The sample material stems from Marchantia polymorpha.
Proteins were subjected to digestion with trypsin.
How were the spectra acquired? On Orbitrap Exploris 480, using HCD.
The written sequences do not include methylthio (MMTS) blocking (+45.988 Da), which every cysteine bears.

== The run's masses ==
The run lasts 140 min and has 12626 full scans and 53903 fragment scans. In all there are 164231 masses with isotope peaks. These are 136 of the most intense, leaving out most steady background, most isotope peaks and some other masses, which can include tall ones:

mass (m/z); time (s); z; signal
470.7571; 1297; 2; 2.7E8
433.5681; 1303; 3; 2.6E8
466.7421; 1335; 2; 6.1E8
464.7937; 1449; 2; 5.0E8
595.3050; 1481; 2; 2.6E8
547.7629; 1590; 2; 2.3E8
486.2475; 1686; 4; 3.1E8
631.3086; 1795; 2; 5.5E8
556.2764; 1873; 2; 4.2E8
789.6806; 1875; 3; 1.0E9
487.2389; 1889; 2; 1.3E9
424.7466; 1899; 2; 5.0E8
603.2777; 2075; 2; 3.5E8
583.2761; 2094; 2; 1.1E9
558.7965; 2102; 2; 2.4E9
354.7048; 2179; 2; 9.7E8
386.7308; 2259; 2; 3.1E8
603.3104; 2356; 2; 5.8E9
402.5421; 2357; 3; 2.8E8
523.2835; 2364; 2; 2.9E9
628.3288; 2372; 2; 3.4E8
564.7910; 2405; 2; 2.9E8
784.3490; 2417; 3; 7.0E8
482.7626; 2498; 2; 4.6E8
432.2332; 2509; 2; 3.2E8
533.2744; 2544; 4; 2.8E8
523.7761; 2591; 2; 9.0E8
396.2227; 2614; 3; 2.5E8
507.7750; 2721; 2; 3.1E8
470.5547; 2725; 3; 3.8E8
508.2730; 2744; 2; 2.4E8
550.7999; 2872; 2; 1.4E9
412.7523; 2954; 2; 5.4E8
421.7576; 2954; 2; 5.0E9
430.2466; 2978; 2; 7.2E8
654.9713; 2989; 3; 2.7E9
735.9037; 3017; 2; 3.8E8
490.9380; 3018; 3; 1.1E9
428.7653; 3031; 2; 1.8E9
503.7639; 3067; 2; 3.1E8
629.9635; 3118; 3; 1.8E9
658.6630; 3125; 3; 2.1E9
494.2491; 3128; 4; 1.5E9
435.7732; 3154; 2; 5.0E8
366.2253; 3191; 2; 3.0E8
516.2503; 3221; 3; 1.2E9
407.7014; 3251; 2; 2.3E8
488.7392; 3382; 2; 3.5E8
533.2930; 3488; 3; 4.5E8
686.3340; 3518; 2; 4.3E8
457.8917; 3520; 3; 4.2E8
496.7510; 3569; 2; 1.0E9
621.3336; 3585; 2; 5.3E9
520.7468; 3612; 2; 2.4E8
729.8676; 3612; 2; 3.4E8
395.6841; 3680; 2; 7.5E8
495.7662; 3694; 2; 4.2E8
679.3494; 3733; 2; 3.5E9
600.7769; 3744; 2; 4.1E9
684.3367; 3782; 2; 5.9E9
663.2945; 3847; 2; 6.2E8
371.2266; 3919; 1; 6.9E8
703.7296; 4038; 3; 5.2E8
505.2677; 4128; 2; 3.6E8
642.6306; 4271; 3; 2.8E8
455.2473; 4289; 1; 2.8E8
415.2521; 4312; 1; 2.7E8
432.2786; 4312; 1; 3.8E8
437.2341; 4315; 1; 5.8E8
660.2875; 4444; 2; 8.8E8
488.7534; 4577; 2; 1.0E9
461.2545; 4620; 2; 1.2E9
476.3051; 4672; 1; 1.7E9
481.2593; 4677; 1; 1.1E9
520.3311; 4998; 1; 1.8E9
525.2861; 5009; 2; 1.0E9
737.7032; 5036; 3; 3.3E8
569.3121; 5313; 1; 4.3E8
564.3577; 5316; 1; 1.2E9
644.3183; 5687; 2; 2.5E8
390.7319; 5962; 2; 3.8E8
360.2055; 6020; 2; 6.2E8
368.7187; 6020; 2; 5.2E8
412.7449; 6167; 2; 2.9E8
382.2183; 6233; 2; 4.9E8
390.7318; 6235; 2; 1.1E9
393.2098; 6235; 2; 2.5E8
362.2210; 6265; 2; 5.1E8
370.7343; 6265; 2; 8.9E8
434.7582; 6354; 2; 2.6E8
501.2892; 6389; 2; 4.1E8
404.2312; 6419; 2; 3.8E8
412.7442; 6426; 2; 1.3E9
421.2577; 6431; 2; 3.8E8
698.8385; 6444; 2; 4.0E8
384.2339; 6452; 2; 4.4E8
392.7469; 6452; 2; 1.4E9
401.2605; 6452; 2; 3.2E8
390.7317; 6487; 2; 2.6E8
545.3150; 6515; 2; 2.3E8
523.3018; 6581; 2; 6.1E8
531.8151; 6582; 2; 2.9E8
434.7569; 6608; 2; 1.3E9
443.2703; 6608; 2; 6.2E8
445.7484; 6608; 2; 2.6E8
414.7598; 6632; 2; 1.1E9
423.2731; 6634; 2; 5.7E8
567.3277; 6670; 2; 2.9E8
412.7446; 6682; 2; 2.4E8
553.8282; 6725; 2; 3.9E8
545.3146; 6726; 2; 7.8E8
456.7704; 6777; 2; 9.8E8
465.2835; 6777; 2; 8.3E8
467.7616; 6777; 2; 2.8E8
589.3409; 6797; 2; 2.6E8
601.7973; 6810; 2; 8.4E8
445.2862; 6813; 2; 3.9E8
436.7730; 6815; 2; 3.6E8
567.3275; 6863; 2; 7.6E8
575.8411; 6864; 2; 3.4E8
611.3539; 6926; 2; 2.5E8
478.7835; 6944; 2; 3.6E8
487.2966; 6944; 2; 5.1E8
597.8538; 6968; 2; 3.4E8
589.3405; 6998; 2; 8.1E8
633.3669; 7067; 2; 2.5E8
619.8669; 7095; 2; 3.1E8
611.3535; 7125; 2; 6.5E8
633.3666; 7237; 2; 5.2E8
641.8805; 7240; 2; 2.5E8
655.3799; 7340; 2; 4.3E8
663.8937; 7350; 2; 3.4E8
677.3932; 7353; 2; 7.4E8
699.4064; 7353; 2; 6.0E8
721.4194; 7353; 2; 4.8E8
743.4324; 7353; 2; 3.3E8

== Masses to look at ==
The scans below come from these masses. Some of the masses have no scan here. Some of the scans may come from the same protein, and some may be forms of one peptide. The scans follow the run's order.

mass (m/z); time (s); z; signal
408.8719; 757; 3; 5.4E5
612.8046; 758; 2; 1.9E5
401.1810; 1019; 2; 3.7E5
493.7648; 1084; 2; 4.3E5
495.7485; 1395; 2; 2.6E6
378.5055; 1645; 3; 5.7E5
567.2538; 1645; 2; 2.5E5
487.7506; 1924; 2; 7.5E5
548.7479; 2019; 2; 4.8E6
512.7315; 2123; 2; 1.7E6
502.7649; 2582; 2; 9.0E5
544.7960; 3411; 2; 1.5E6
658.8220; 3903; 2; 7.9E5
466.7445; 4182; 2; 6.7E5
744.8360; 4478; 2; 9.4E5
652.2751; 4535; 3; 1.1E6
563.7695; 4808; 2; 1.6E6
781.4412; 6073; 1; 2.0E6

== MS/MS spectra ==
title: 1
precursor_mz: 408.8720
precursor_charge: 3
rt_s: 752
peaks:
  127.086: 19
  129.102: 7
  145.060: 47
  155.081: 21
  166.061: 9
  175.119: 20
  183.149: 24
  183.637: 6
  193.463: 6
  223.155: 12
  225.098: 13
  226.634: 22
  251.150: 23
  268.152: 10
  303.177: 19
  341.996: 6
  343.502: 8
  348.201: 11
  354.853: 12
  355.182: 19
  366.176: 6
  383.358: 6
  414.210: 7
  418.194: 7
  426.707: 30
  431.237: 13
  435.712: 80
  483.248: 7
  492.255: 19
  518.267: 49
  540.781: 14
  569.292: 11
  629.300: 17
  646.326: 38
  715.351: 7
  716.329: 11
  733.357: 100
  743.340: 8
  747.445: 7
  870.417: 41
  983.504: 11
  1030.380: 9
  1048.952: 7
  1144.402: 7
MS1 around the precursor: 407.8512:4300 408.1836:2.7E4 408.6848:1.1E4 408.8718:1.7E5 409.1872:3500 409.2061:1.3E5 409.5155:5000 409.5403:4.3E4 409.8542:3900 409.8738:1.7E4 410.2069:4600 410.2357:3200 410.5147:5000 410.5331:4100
Fragment annotation: 127.086 -> GP-CO internal | 145.060 -> b2 | 155.081 -> GP internal | 175.119 -> y1 | 223.155 -> LH-CO internal | 225.098 -> HS internal | 251.150 -> LH internal | 303.177 -> y2 | 348.201 -> PLH internal | 414.210 -> y3-NH3 | 426.707 -> y7-H2O++ | 431.237 -> y3 | 435.712 -> y7++ | 483.248 -> y8-H2O++ | 492.255 -> b5 | 518.267 -> y4 | 540.781 -> y9++ | 569.292 -> y10++ | 629.300 -> y5-NH3 | 646.326 -> y5 | 715.351 -> y6-H2O | 716.329 -> y6-NH3 | 733.357 -> y6 | 870.417 -> y7 | 983.504 -> y8
Likeliest peptide: SGPLHSQSQQR
Match probability: 0.99
Source protein: VASt domain-containing protein (AXG93_223s1190, A0A176W6D9)

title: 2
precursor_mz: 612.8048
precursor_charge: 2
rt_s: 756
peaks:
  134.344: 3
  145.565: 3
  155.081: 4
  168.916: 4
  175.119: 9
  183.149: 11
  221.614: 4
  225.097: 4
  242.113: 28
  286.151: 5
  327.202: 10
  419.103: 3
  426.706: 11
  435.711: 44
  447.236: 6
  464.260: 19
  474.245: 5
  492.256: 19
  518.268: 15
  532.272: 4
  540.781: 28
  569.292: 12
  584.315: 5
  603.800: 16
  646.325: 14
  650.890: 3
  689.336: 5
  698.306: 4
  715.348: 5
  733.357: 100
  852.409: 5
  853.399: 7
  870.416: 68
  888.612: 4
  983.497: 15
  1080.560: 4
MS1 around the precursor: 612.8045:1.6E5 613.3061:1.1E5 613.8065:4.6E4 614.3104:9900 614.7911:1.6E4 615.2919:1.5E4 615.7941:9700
Same neutral mass as scan 1, at another charge and at about the same time. Shared peaks include scan 1's y4, y5, y6, y7, y7++, y8, y9++ and y10++.
Fragment annotation: 155.081 -> GP internal | 175.119 -> y1 | 225.097 -> HS internal | 242.113 -> b3 | 286.151 -> y2-NH3 | 426.706 -> y7-H2O++ | 435.711 -> y7++ | 464.260 -> a5 | 474.245 -> b5-H2O | 492.256 -> b5 | 518.268 -> y4 | 532.272 -> y9-NH3++ | 540.781 -> y9++ | 569.292 -> y10++ | 603.800 -> prec-H2O++ | 646.325 -> y5 | 689.336 -> b7-H2O | 715.348 -> y6-H2O | 733.357 -> y6 | 852.409 -> y7-H2O | 870.416 -> y7 | 983.497 -> y8 | 1080.560 -> y9
Likeliest peptide: SGPLHSQSQQR
Match probability: 0.99
Source protein: VASt domain-containing protein (AXG93_223s1190, A0A176W6D9)

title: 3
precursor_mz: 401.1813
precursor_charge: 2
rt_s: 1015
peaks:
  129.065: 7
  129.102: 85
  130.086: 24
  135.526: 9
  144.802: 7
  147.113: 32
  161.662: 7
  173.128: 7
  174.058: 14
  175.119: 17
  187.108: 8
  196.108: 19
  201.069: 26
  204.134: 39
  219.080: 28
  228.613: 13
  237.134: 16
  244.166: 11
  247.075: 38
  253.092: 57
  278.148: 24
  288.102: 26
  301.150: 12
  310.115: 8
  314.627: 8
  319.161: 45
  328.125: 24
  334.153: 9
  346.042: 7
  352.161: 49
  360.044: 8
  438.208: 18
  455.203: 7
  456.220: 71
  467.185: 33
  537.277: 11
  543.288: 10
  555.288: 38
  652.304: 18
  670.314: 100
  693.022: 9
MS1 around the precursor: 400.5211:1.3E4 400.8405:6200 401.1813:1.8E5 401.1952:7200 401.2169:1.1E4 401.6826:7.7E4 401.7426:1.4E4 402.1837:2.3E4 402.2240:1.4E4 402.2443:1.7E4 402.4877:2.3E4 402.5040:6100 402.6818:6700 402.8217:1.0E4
Fragment annotation: nothing assigned
Likeliest peptide: no reliable match

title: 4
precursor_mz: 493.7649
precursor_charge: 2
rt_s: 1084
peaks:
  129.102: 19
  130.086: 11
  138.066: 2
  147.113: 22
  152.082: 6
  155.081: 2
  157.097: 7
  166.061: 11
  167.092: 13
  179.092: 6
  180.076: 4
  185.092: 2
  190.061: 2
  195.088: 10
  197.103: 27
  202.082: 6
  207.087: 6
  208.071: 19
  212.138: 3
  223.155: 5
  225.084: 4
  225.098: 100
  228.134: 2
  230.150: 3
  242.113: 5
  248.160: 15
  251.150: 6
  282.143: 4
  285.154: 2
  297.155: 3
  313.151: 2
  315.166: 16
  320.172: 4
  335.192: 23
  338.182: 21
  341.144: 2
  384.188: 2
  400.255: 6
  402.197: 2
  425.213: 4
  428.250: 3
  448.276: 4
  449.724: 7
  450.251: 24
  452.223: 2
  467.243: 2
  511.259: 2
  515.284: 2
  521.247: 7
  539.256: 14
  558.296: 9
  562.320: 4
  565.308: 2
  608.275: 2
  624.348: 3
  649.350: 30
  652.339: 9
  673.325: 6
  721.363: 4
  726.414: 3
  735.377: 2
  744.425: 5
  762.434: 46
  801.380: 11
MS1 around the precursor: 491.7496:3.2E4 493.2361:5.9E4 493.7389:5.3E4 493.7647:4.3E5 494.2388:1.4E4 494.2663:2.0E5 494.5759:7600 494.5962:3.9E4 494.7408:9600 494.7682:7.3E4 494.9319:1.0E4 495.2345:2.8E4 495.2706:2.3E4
Fragment annotation: 129.102 -> y1-H2O | 130.086 -> y1-NH3 | 147.113 -> y1 | 197.103 -> a2 | 202.082 -> SN internal | 207.087 -> b2-H2O | 223.155 -> HL-CO internal | 225.098 -> b2 | 228.134 -> NI internal | 230.150 -> y2-H2O | 248.160 -> y2 | 251.150 -> HL internal | 297.155 -> LSN-H2O internal | 315.166 -> LSN internal | 320.172 -> b3-H2O | 335.192 -> y3 | 338.182 -> b3 | 402.197 -> SNIS internal | 425.213 -> b4 | 428.250 -> LSNI internal | 448.276 -> y4 | 450.251 -> y8++ | 452.223 -> HLSN internal | 511.259 -> a5 | 521.247 -> b5-H2O | 539.256 -> b5 | 562.320 -> y5 | 624.348 -> a6 | 649.350 -> y6 | 652.339 -> b6 | 721.363 -> b7-H2O | 744.425 -> y7-H2O | 762.434 -> y7
Likeliest peptide: SHLSNISTK
Match probability: 0.99
Source protein: Phosphoribulokinase (AXG93_4225s1160, A0A176WTE0)

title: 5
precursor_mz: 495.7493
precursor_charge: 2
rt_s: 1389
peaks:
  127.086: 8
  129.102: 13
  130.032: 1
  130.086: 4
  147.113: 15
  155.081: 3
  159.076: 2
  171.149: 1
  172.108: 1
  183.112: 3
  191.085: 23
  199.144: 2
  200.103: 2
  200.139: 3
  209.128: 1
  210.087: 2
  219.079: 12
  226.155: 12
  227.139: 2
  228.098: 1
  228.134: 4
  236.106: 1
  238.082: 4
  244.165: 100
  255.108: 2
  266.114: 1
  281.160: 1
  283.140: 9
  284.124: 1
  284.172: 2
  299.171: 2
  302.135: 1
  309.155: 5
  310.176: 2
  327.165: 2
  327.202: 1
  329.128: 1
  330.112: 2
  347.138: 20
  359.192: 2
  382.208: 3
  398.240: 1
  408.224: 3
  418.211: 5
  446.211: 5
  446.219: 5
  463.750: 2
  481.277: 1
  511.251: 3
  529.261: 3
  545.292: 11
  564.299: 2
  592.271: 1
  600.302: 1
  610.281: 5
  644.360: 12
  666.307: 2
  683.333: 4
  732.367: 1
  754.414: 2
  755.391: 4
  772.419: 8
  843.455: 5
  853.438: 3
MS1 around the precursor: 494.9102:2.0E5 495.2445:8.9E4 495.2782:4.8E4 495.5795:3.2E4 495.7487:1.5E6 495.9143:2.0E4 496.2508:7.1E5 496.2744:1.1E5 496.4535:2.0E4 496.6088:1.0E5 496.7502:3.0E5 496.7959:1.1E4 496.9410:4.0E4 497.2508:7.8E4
Fragment annotation: 129.102 -> y1-H2O | 130.086 -> y1-NH3 | 147.113 -> y1 | 155.081 -> b2-CH4SO | 171.149 -> VV-CO internal | 172.108 -> AQ-CO internal | 191.085 -> a2 | 199.144 -> VV internal | 200.103 -> AQ internal | 200.139 -> QV-CO internal | 219.079 -> b2 | 226.155 -> y2-H2O | 227.139 -> y2-NH3 | 228.134 -> QV internal | 244.165 -> y2 | 283.140 -> b3-CH4SO | 284.124 -> VSD-H2O internal | 299.171 -> AQV internal | 302.135 -> VSD internal | 327.202 -> QVV internal | 329.128 -> b3-H2O | 330.112 -> b3-NH3 | 347.138 -> b3 | 359.192 -> y3 | 382.208 -> b4-CH4SO | 398.240 -> AQVV internal | 418.211 -> a4 | 446.211 -> b4 | 446.219 -> y4 | 463.750 -> prec-CH4SO++ | 481.277 -> b5-CH4SO | 545.292 -> y5 | 644.360 -> y6 | 683.333 -> b7-CH4SO | 754.414 -> y7-H2O | 755.391 -> y7-NH3 | 772.419 -> y7 | 843.455 -> y8
Likeliest peptide: M[Oxidation]AQVVSDPK
Match probability: 0.99
Source protein: NADPH-protochlorophyllide oxidoreductase (AXG93_3825s1070, A0A176W842)

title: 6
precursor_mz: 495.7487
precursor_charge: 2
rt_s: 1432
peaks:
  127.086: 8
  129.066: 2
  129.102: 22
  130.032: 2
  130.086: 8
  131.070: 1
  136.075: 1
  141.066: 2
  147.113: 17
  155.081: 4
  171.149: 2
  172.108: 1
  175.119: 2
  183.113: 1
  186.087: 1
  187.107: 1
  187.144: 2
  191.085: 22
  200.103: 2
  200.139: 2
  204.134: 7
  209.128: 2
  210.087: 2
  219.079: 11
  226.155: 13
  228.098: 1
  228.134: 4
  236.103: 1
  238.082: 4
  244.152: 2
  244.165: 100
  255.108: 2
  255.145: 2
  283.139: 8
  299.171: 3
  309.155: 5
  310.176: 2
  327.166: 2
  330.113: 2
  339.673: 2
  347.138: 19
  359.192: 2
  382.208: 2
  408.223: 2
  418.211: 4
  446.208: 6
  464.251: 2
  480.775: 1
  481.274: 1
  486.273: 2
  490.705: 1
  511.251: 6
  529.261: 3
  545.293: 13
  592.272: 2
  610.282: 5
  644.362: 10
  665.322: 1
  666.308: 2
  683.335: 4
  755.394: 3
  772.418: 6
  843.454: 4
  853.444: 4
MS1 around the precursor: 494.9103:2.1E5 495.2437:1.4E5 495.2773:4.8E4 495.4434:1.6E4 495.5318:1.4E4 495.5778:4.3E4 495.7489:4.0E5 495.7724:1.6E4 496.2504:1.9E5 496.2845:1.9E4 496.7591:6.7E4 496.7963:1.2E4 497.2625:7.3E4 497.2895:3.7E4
Same precursor as scan 5. Recurring here: that scan's b4, y1, y2, y3, y5, y6, y7 and y8.
Fragment annotation: 129.102 -> y1-H2O | 130.086 -> y1-NH3 | 147.113 -> y1 | 155.081 -> b2-CH4SO | 172.108 -> AQ-CO internal | 187.107 -> VS internal | 191.085 -> a2 | 200.103 -> AQ internal | 200.139 -> QV-CO internal | 219.079 -> b2 | 226.155 -> y2-H2O | 228.134 -> QV internal | 244.165 -> y2 | 283.139 -> b3-CH4SO | 299.171 -> AQV internal | 330.113 -> b3-NH3 | 347.138 -> b3 | 359.192 -> y3 | 382.208 -> b4-CH4SO | 418.211 -> a4 | 446.208 -> b4 | 481.274 -> b5-CH4SO | 545.293 -> y5 | 644.362 -> y6 | 683.335 -> b7-CH4SO | 755.394 -> y7-NH3 | 772.418 -> y7 | 843.454 -> y8
Likeliest peptide: M[Oxidation]AQVVSDPK
Match probability: 0.99
Source protein: NADPH-protochlorophyllide oxidoreductase (AXG93_3825s1070, A0A176W842)

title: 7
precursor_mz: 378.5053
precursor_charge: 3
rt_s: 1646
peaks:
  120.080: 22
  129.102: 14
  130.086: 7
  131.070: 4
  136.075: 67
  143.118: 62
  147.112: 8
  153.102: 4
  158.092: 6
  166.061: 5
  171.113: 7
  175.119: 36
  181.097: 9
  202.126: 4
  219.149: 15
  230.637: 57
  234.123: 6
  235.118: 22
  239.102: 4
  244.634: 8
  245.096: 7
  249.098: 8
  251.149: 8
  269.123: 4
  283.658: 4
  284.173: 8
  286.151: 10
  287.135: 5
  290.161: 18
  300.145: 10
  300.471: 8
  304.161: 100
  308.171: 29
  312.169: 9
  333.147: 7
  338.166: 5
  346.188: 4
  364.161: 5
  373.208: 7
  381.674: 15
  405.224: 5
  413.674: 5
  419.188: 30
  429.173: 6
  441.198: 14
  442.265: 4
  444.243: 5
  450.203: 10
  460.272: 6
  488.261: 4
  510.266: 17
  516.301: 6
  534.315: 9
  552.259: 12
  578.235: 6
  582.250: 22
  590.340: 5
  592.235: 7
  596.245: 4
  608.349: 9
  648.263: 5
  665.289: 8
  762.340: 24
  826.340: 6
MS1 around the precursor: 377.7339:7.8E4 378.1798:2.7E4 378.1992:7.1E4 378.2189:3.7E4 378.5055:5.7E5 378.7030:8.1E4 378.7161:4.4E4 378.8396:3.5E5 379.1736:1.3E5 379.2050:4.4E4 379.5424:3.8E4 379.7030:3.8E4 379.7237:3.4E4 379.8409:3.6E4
Fragment annotation: 136.075 -> imm Y | 143.118 -> a2 | 153.102 -> b2-H2O | 158.092 -> y1-NH3 | 171.113 -> b2 | 175.119 -> y1 | 235.118 -> HP internal | 245.096 -> PM[Oxidation] internal | 251.149 -> LH internal | 286.151 -> y2-H2O | 287.135 -> y2-NH3 | 290.161 -> b3-H2O | 304.161 -> y2 | 308.171 -> b3 | 381.674 -> y6-CH4SO++ | 405.224 -> b4 | 413.674 -> y6++ | 419.188 -> y3 | 488.261 -> b5-CH4SO | 552.259 -> b5 | 582.250 -> y4 | 665.289 -> y5-CH4SO | 762.340 -> y6-CH4SO | 826.340 -> y6
Likeliest peptide: GLHPM[Oxidation]YDER
Match probability: 0.98
Source protein: Phosphoribulokinase (AXG93_4225s1160, A0A176WTE0)

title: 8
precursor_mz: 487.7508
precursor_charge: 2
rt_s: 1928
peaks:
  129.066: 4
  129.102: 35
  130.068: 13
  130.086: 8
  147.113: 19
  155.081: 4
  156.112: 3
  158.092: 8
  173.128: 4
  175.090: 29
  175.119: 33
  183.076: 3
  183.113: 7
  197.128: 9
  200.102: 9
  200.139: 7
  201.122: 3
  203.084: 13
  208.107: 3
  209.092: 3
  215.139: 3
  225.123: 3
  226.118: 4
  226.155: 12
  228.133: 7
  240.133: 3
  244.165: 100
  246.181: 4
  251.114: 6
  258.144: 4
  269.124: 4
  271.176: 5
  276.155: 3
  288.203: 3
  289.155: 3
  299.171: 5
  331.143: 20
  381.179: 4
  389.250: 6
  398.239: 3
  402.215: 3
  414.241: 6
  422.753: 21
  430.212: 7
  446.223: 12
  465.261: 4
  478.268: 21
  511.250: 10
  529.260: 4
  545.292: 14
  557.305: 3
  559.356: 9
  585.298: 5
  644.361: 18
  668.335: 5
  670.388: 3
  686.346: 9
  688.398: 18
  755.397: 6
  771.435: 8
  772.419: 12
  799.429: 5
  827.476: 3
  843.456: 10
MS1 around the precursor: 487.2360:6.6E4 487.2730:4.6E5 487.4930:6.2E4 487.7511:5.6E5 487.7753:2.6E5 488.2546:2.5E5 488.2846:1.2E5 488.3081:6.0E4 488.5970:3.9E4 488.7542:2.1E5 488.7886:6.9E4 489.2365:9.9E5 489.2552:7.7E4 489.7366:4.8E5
Against scan 6, this peptide measures about 16.00 Da lighter. Shared peaks include that scan's y1, y2, y5, y6, y7 and y8. Moved by the same mass: scan 6's b2 to 203.084, b3 to 331.143, b4 to 430.212.
Fragment annotation: 129.102 -> y1-H2O | 130.086 -> y1-NH3 | 147.113 -> y1 | 175.090 -> a2 | 200.102 -> AQ internal | 200.139 -> QV-CO internal | 203.084 -> b2 | 226.155 -> y2-H2O | 228.133 -> QV internal | 244.165 -> y2 | 299.171 -> AQV internal | 331.143 -> b3 | 398.239 -> AQVV internal | 402.215 -> a4 | 430.212 -> b4 | 446.223 -> y4 | 545.292 -> y5 | 644.361 -> y6 | 755.397 -> y7-NH3 | 772.419 -> y7 | 843.456 -> y8
Likeliest peptide: MAQVVSDPK
Match probability: 0.99
Source protein: NADPH-protochlorophyllide oxidoreductase (AXG93_3825s1070, A0A176W842)

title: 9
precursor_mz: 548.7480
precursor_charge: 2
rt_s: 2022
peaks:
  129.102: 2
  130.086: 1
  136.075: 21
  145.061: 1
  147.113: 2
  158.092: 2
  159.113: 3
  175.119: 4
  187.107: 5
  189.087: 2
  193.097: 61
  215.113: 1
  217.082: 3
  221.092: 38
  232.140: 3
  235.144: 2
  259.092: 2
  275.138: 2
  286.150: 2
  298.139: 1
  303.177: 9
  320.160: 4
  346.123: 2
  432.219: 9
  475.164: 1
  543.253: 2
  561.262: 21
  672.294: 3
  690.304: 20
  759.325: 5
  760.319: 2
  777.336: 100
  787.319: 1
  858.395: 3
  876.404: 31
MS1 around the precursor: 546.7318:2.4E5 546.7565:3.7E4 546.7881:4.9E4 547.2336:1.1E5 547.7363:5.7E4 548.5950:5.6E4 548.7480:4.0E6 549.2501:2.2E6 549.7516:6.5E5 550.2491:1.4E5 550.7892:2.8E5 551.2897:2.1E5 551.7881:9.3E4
Fragment annotation: 136.075 -> imm Y | 158.092 -> y1-NH3 | 159.113 -> VS-CO internal | 175.119 -> y1 | 187.107 -> VS internal | 189.087 -> SE-CO internal | 193.097 -> a2 | 215.113 -> y2-NH3 | 217.082 -> SE internal | 221.092 -> b2 | 232.140 -> y2 | 259.092 -> EE internal | 286.150 -> y3-NH3 | 303.177 -> y3 | 320.160 -> b3 | 346.123 -> SEE internal | 432.219 -> y4 | 475.164 -> SEEE internal | 543.253 -> y5-H2O | 561.262 -> y5 | 672.294 -> y6-H2O | 690.304 -> y6 | 759.325 -> y7-H2O | 777.336 -> y7 | 858.395 -> y8-H2O | 876.404 -> y8
Likeliest peptide: GYVSEEEAGR
Match probability: 0.99
Source protein: NADPH-protochlorophyllide oxidoreductase (AXG93_3825s1070, A0A176W842)

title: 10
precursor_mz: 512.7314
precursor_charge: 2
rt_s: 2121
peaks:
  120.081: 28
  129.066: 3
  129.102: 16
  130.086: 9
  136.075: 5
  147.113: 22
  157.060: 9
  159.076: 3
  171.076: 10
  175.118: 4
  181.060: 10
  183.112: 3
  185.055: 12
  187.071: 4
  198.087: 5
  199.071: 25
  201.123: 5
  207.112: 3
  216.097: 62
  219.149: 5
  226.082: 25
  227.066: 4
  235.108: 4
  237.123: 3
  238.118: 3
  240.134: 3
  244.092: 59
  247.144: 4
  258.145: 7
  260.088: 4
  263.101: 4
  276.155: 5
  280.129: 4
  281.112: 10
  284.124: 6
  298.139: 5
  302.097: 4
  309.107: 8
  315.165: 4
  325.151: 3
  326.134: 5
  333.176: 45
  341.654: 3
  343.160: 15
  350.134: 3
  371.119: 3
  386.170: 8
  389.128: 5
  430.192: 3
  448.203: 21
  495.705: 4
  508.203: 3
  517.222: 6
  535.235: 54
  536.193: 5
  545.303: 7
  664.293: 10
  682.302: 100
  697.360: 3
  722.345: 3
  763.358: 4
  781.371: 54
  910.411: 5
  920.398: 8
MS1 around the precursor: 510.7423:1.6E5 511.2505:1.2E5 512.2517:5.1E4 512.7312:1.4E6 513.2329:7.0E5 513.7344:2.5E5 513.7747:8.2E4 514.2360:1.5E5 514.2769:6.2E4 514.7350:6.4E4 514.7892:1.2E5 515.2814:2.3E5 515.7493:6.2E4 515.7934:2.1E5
Fragment annotation: 120.081 -> imm F | 129.102 -> y1-H2O | 130.086 -> y1-NH3 | 147.113 -> y1 | 159.076 -> GE-CO internal | 187.071 -> GE internal | 207.112 -> FS-CO internal | 216.097 -> a2 | 219.149 -> VF-CO internal | 226.082 -> b2-H2O | 227.066 -> b2-NH3 | 235.108 -> FS internal | 244.092 -> b2 | 247.144 -> VF internal | 258.145 -> y2-H2O | 260.088 -> SDG internal | 276.155 -> y2 | 302.097 -> DGE internal | 315.165 -> a3 | 325.151 -> b3-H2O | 326.134 -> b3-NH3 | 333.176 -> y3 | 341.654 -> y6++ | 343.160 -> b3 | 350.134 -> FSD internal | 389.128 -> SDGE internal | 430.192 -> y4-H2O | 448.203 -> y4 | 517.222 -> y5-H2O | 535.235 -> y5 | 664.293 -> y6-H2O | 682.302 -> y6 | 763.358 -> y7-H2O | 781.371 -> y7 | 910.411 -> y8
Likeliest peptide: NEVFSDGEK
Match probability: 0.99
Source protein: VASt domain-containing protein (AXG93_223s1190, A0A176W6D9)

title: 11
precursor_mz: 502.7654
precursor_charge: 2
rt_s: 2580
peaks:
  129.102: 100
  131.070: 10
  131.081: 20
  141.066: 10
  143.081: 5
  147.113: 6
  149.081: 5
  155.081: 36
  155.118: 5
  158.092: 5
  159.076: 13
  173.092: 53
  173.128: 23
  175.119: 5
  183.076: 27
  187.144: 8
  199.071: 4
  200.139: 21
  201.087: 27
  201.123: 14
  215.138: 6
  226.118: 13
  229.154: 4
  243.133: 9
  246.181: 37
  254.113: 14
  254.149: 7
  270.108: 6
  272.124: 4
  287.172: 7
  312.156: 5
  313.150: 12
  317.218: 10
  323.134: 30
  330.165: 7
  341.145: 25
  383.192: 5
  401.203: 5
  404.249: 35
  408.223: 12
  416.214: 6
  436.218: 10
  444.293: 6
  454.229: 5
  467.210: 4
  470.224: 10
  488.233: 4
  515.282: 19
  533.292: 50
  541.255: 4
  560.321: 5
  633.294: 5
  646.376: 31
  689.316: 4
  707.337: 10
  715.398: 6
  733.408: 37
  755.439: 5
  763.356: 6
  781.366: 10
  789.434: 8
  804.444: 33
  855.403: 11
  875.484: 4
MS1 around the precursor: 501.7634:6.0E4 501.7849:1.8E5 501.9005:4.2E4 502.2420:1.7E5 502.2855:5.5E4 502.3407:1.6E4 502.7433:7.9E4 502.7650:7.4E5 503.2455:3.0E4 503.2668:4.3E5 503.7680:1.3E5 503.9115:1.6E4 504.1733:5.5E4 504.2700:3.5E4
Fragment annotation: 131.081 -> AS-CO internal | 141.066 -> AS-H2O internal | 143.081 -> AA internal | 159.076 -> AS internal | 173.092 -> a2 | 173.128 -> SL-CO internal | 183.076 -> b2-H2O | 200.139 -> AK internal | 201.087 -> b2 | 201.123 -> SL internal | 215.138 -> LE-CO internal | 229.154 -> y2-NH3 | 243.133 -> LE internal | 246.181 -> y2 | 254.113 -> b3-H2O | 272.124 -> b3 | 287.172 -> SAK internal | 312.156 -> SLE-H2O internal | 317.218 -> y3 | 330.165 -> SLE internal | 341.145 -> b4-H2O | 401.203 -> ASLE internal | 404.249 -> y4 | 416.214 -> ESAK internal | 454.229 -> b5-H2O | 515.282 -> y5-H2O | 533.292 -> y5 | 646.376 -> y6 | 715.398 -> y7-H2O | 733.408 -> y7 | 804.444 -> y8 | 875.484 -> y9
Likeliest peptide: EAASLESAKV
Match probability: 0.99
Source protein: Phosphoribulokinase (AXG93_4225s1160, A0A176WTE0)

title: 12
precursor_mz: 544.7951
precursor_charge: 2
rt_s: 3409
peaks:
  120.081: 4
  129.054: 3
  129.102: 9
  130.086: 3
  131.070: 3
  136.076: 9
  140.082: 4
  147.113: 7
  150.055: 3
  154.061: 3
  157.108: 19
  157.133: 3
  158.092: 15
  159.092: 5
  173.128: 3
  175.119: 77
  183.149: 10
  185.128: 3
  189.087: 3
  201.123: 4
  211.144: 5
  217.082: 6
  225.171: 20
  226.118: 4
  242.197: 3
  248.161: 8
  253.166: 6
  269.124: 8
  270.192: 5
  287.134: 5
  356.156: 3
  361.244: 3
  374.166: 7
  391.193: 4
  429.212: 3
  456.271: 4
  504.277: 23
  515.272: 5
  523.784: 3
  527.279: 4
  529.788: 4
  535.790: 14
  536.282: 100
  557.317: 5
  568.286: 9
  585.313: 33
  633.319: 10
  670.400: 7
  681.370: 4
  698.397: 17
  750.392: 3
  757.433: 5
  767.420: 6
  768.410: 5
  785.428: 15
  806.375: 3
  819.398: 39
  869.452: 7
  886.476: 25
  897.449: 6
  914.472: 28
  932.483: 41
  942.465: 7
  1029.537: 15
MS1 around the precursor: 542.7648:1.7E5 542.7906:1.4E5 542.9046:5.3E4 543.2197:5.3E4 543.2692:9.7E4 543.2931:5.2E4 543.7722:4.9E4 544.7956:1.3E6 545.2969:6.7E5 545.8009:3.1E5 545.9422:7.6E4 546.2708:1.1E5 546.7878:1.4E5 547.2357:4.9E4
Fragment annotation: 157.108 -> y1-H2O | 158.092 -> y1-NH3 | 159.092 -> imm W | 173.128 -> LS-CO internal | 175.119 -> y1 | 189.087 -> SE-CO internal | 201.123 -> LS internal | 217.082 -> SE internal | 242.197 -> a2 | 253.166 -> b2-NH3 | 270.192 -> b2 | 287.134 -> y2-NH3 | 374.166 -> y3-NH3 | 391.193 -> y3 | 429.212 -> LWE internal | 456.271 -> b3 | 504.277 -> y4 | 535.790 -> prec-H2O++ | 536.282 -> prec-NH3++ | 557.317 -> a4 | 568.286 -> b4-NH3 | 585.313 -> b4 | 633.319 -> y5 | 670.400 -> a5 | 681.370 -> b5-NH3 | 698.397 -> b5 | 757.433 -> a6 | 767.420 -> b6-H2O | 785.428 -> b6 | 819.398 -> y6 | 886.476 -> a7 | 897.449 -> b7-NH3 | 914.472 -> b7 | 932.483 -> y7
Likeliest peptide: RLWELSER
Match probability: 0.99
Source protein: NADPH-protochlorophyllide oxidoreductase (AXG93_3825s1070, A0A176W842)

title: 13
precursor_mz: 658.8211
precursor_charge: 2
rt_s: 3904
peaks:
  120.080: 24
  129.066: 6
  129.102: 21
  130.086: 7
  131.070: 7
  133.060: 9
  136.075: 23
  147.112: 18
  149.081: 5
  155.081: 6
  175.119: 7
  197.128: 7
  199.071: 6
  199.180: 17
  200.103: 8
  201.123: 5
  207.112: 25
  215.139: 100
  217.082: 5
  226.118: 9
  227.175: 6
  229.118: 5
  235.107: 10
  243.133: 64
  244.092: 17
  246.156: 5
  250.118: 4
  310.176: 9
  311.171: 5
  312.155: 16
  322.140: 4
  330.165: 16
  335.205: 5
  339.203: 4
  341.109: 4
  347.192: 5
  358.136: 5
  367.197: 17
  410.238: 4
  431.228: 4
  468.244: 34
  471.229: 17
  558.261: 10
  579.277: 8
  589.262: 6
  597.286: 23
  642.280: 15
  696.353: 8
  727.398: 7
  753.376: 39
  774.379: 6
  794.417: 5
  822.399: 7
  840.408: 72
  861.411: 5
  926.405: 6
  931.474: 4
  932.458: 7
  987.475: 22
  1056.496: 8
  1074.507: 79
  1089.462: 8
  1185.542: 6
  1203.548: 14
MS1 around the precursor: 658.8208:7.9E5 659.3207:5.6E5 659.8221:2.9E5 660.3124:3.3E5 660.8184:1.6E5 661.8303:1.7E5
Fragment annotation: 120.080 -> imm F | 129.102 -> y1-H2O | 130.086 -> y1-NH3 | 136.075 -> imm Y | 147.112 -> y1 | 199.071 -> ES-H2O internal | 201.123 -> VE-CO internal | 207.112 -> SF-CO internal | 215.139 -> a2 | 217.082 -> ES internal | 229.118 -> VE internal | 235.107 -> SF internal | 243.133 -> b2 | 310.176 -> y2 | 312.155 -> b3-H2O | 322.140 -> SFS internal | 330.165 -> b3 | 367.197 -> y3 | 468.244 -> y4 | 579.277 -> y5-H2O | 597.286 -> y5 | 696.353 -> y6 | 753.376 -> y7 | 822.399 -> y8-H2O | 840.408 -> y8 | 987.475 -> y9 | 1056.496 -> y10-H2O | 1074.507 -> y10 | 1185.542 -> y11-H2O | 1203.548 -> y11
Likeliest peptide: LESFSGVETGYK
Match probability: 0.99
Source protein: CRAL-TRIO domain-containing protein (AXG93_2423s1250, A0A176VRQ3)
Probably mixed in: DQNYPGAIAIHHPNVAEK, 3+, precursor 658.67. Ions: 244.092 -> b2 | 347.192 -> y3 | 358.136 -> b3 | 794.417 -> y7 | 931.474 -> y8

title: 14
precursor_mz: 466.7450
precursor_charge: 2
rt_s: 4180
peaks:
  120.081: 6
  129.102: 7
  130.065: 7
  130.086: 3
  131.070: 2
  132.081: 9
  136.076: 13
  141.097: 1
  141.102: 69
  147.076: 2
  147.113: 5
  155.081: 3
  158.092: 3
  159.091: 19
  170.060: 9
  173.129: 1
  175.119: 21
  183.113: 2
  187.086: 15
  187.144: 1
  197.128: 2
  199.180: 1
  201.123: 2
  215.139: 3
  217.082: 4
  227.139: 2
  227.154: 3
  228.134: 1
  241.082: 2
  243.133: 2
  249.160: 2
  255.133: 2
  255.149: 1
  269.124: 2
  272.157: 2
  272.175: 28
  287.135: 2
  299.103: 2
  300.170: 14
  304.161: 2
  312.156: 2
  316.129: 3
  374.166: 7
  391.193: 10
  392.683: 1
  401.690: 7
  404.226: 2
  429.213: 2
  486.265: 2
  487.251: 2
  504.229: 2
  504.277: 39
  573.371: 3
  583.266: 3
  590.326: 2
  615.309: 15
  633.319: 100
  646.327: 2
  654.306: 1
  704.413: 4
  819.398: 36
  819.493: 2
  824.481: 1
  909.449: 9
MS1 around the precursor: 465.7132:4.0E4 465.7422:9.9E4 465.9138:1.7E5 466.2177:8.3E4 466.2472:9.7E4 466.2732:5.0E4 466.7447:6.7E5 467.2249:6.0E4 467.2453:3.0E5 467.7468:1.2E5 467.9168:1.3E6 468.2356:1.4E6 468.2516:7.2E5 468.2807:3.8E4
Relative to scan 12, the neutral mass is about 156.10 Da lighter. Recurring here: scan 12's y1, y3, y4, y5 and y6. Moved by the same mass: scan 12's b3 to 300.170 (b2 here), b4 to 429.213 (b3 here).
Fragment annotation: 158.092 -> y1-NH3 | 159.091 -> imm W | 173.129 -> LS-CO internal | 175.119 -> y1 | 183.113 -> LS-H2O internal | 201.123 -> LS internal | 215.139 -> EL-CO internal | 217.082 -> SE internal | 243.133 -> EL internal | 272.175 -> a2 | 287.135 -> y2-NH3 | 300.170 -> b2 | 304.161 -> y2 | 316.129 -> WE internal | 374.166 -> y3-NH3 | 391.193 -> y3 | 401.690 -> y6-NH3++ | 429.213 -> b3 | 486.265 -> y4-H2O | 487.251 -> y4-NH3 | 504.277 -> y4 | 615.309 -> y5-H2O | 633.319 -> y5 | 819.398 -> y6
Likeliest peptide: LWELSER
Match probability: 0.99
Source protein: NADPH-protochlorophyllide oxidoreductase (AXG93_3825s1070, A0A176W842)

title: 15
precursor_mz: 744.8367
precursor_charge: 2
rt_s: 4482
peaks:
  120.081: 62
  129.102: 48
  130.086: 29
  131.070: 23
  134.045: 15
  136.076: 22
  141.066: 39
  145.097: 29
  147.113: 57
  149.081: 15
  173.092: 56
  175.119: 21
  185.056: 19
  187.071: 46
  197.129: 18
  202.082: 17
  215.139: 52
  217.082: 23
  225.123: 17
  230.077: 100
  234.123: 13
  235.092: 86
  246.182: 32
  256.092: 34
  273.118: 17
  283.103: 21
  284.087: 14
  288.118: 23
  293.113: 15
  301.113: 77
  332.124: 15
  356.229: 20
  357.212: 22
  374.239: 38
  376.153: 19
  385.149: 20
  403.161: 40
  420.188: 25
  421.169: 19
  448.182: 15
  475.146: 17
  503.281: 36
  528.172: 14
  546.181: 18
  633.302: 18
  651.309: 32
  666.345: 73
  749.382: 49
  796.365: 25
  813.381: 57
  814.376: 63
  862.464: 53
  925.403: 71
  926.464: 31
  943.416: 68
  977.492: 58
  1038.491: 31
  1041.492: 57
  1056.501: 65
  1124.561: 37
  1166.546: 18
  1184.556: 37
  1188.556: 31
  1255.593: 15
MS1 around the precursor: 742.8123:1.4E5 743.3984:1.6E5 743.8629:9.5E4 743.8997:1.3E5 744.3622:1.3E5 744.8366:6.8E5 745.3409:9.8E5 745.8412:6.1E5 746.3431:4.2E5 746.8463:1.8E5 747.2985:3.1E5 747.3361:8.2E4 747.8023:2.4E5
Fragment annotation: 120.081 -> imm F | 129.102 -> y1-H2O | 130.086 -> y1-NH3 | 136.076 -> imm Y | 147.113 -> y1 | 187.071 -> b2 | 246.182 -> y2 | 273.118 -> a3 | 283.103 -> b3-H2O | 284.087 -> b3-NH3 | 301.113 -> b3 | 356.229 -> y3-H2O | 357.212 -> y3-NH3 | 374.239 -> y3 | 376.153 -> DLM[Oxidation] internal | 403.161 -> YEQ-H2O internal | 420.188 -> a4 | 421.169 -> YEQ internal | 448.182 -> b4 | 503.281 -> y4 | 546.181 -> b5-NH3 | 666.345 -> y5 | 749.382 -> y6-CH4SO | 813.381 -> y6 | 862.464 -> y7-CH4SO | 926.464 -> y7 | 977.492 -> y8-CH4SO | 1041.492 -> y8 | 1124.561 -> y9-CH4SO | 1188.556 -> y9
Likeliest peptide: AN[Deamidated]NFDLM[Oxidation]YEQVK
Match probability: 0.98
Source protein: Phosphoribulokinase (AXG93_4225s1160, A0A176WTE0)

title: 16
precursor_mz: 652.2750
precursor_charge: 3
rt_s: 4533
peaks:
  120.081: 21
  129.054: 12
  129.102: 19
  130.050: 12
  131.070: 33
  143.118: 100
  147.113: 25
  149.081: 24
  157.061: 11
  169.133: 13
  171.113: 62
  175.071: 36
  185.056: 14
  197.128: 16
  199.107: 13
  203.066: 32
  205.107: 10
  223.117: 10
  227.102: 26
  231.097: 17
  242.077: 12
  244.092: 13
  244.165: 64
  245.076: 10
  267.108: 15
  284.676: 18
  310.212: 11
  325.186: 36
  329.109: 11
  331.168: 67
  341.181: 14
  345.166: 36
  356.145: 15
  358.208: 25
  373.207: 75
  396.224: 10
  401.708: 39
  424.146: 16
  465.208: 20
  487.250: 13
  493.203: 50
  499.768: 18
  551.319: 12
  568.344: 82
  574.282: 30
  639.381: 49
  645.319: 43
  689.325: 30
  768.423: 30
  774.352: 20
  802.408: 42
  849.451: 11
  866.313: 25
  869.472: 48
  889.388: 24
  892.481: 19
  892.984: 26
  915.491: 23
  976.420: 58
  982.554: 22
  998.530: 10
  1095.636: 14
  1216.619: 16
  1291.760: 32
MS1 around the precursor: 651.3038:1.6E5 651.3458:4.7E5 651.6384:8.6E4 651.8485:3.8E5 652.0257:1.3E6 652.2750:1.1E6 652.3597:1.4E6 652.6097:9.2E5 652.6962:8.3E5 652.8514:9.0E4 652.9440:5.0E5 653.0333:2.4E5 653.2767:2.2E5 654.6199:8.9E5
Fragment annotation: 120.081 -> imm F | 129.102 -> y1-H2O | 147.113 -> y1 | 175.071 -> a2 | 185.056 -> b2-H2O | 203.066 -> b2 | 242.077 -> b3-H2O | 329.109 -> b4-H2O | 373.207 -> y3 | 487.250 -> y4 | 574.282 -> y5 | 645.319 -> y6 | 866.313 -> b8 | 889.388 -> y8 | 976.420 -> y9
Likeliest peptide: DSGSFENELSDEASNPEK
Match probability: 0.99
Source protein: NADPH-protochlorophyllide oxidoreductase (AXG93_3825s1070, A0A176W842)
Probably mixed in: VAPEEHPVLLTEAPLNPK, 3+, precursor 652.03. Ions: 171.113 -> b2 | 244.165 -> y2 | 358.208 -> y3 | 568.344 -> y5 | 639.381 -> y6 | 768.423 -> y7 | 869.472 -> y8 | 982.554 -> y9 | 1095.636 -> y10 | 1291.760 -> y12

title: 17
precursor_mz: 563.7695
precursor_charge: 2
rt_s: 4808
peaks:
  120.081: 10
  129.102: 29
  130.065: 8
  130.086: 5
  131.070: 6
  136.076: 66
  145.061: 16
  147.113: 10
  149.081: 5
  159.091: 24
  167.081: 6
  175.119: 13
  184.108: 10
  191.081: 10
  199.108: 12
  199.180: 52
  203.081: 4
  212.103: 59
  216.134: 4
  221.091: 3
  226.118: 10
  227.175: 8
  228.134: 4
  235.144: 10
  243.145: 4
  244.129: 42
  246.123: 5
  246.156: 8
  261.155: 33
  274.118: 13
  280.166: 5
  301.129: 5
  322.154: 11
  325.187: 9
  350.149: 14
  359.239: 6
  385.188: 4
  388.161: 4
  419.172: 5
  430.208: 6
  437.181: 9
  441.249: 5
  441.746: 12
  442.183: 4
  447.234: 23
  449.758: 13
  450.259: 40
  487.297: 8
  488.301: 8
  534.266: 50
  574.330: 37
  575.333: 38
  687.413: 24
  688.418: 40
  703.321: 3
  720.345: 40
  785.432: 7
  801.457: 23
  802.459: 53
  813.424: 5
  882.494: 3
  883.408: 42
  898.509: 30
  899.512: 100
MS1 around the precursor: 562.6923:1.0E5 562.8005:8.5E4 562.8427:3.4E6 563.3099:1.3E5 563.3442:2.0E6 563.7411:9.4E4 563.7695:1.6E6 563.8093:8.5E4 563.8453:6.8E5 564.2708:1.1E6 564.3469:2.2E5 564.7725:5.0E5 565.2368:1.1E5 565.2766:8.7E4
Fragment annotation: 129.102 -> y1-H2O | 130.086 -> y1-NH3 | 136.076 -> imm Y | 145.061 -> b2 | 147.113 -> y1 | 159.091 -> imm W | 216.134 -> a3 | 226.118 -> b3-H2O | 243.145 -> y2-H2O | 244.129 -> b3 | 261.155 -> y2 | 388.161 -> SWN internal | 419.172 -> YWS-H2O internal | 430.208 -> y3-NH3 | 437.181 -> YWS internal | 447.234 -> y3 | 534.266 -> y4 | 703.321 -> y5-NH3 | 720.345 -> y5 | 883.408 -> y6
Likeliest peptide: SGVYWSWNK
Match probability: 0.99
Source protein: NADPH-protochlorophyllide oxidoreductase (AXG93_3825s1070, A0A176W842)
Probably mixed in: LIPNISQLAR, 2+, precursor 562.84. Ions: 175.119 -> y1 | 227.175 -> b2 | 246.156 -> y2 | 359.239 -> y3 | 487.297 -> y4 | 574.330 -> y5 | 687.413 -> y6 | 801.457 -> y7 | 898.509 -> y8

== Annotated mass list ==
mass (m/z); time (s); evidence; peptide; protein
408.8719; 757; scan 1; SGPLHSQSQQR; VASt domain-containing protein (A0A176W6D9)
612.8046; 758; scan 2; SGPLHSQSQQR; VASt domain-containing protein (A0A176W6D9)
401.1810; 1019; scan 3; unknown; -
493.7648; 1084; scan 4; SHLSNISTK; Phosphoribulokinase (A0A176WTE0)
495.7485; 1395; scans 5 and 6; M[Oxidation]AQVVSDPK; NADPH-protochlorophyllide oxidoreductase (A0A176W842)
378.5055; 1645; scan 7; GLHPM[Oxidation]YDER; Phosphoribulokinase (A0A176WTE0)
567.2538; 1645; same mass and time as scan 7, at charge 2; GLHPM[Oxidation]YDER; Phosphoribulokinase (A0A176WTE0)
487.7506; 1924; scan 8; MAQVVSDPK; NADPH-protochlorophyllide oxidoreductase (A0A176W842)
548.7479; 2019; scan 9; GYVSEEEAGR; NADPH-protochlorophyllide oxidoreductase (A0A176W842)
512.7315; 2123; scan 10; NEVFSDGEK; VASt domain-containing protein (A0A176W6D9)
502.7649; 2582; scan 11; EAASLESAKV; Phosphoribulokinase (A0A176WTE0)
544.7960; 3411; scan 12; RLWELSER; NADPH-protochlorophyllide oxidoreductase (A0A176W842)
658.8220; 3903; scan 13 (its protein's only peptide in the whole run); LESFSGVETGYK; CRAL-TRIO domain-containing protein (A0A176VRQ3) (rests on one peptide)
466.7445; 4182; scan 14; LWELSER; NADPH-protochlorophyllide oxidoreductase (A0A176W842)
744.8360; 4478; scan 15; AN[Deamidated]NFDLM[Oxidation]YEQVK; Phosphoribulokinase (A0A176WTE0)
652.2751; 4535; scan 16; DSGSFENELSDEASNPEK; NADPH-protochlorophyllide oxidoreductase (A0A176W842)
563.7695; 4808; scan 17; SGVYWSWNK; NADPH-protochlorophyllide oxidoreductase (A0A176W842)
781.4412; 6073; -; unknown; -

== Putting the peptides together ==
- Scans 1, 2 and 10: 2 peptides of VASt domain-containing protein (AXG93_223s1190, A0A176W6D9). These scans cover residues 112-131 of its 774 residues.
- Scans 4, 7, 11 and 15: 4 peptides of Phosphoribulokinase (AXG93_4225s1160, A0A176WTE0). These scans cover residues 166-177, 213-221, 376-384 and 428-437 of its 437 residues.
- Scans 5, 6, 8, 9, 12, 14, 16 and 17: 6 peptides of NADPH-protochlorophyllide oxidoreductase (AXG93_3825s1070, A0A176W842). These scans cover residues 338-347, 349-357, 361-387 and 390-397 of its 402 residues.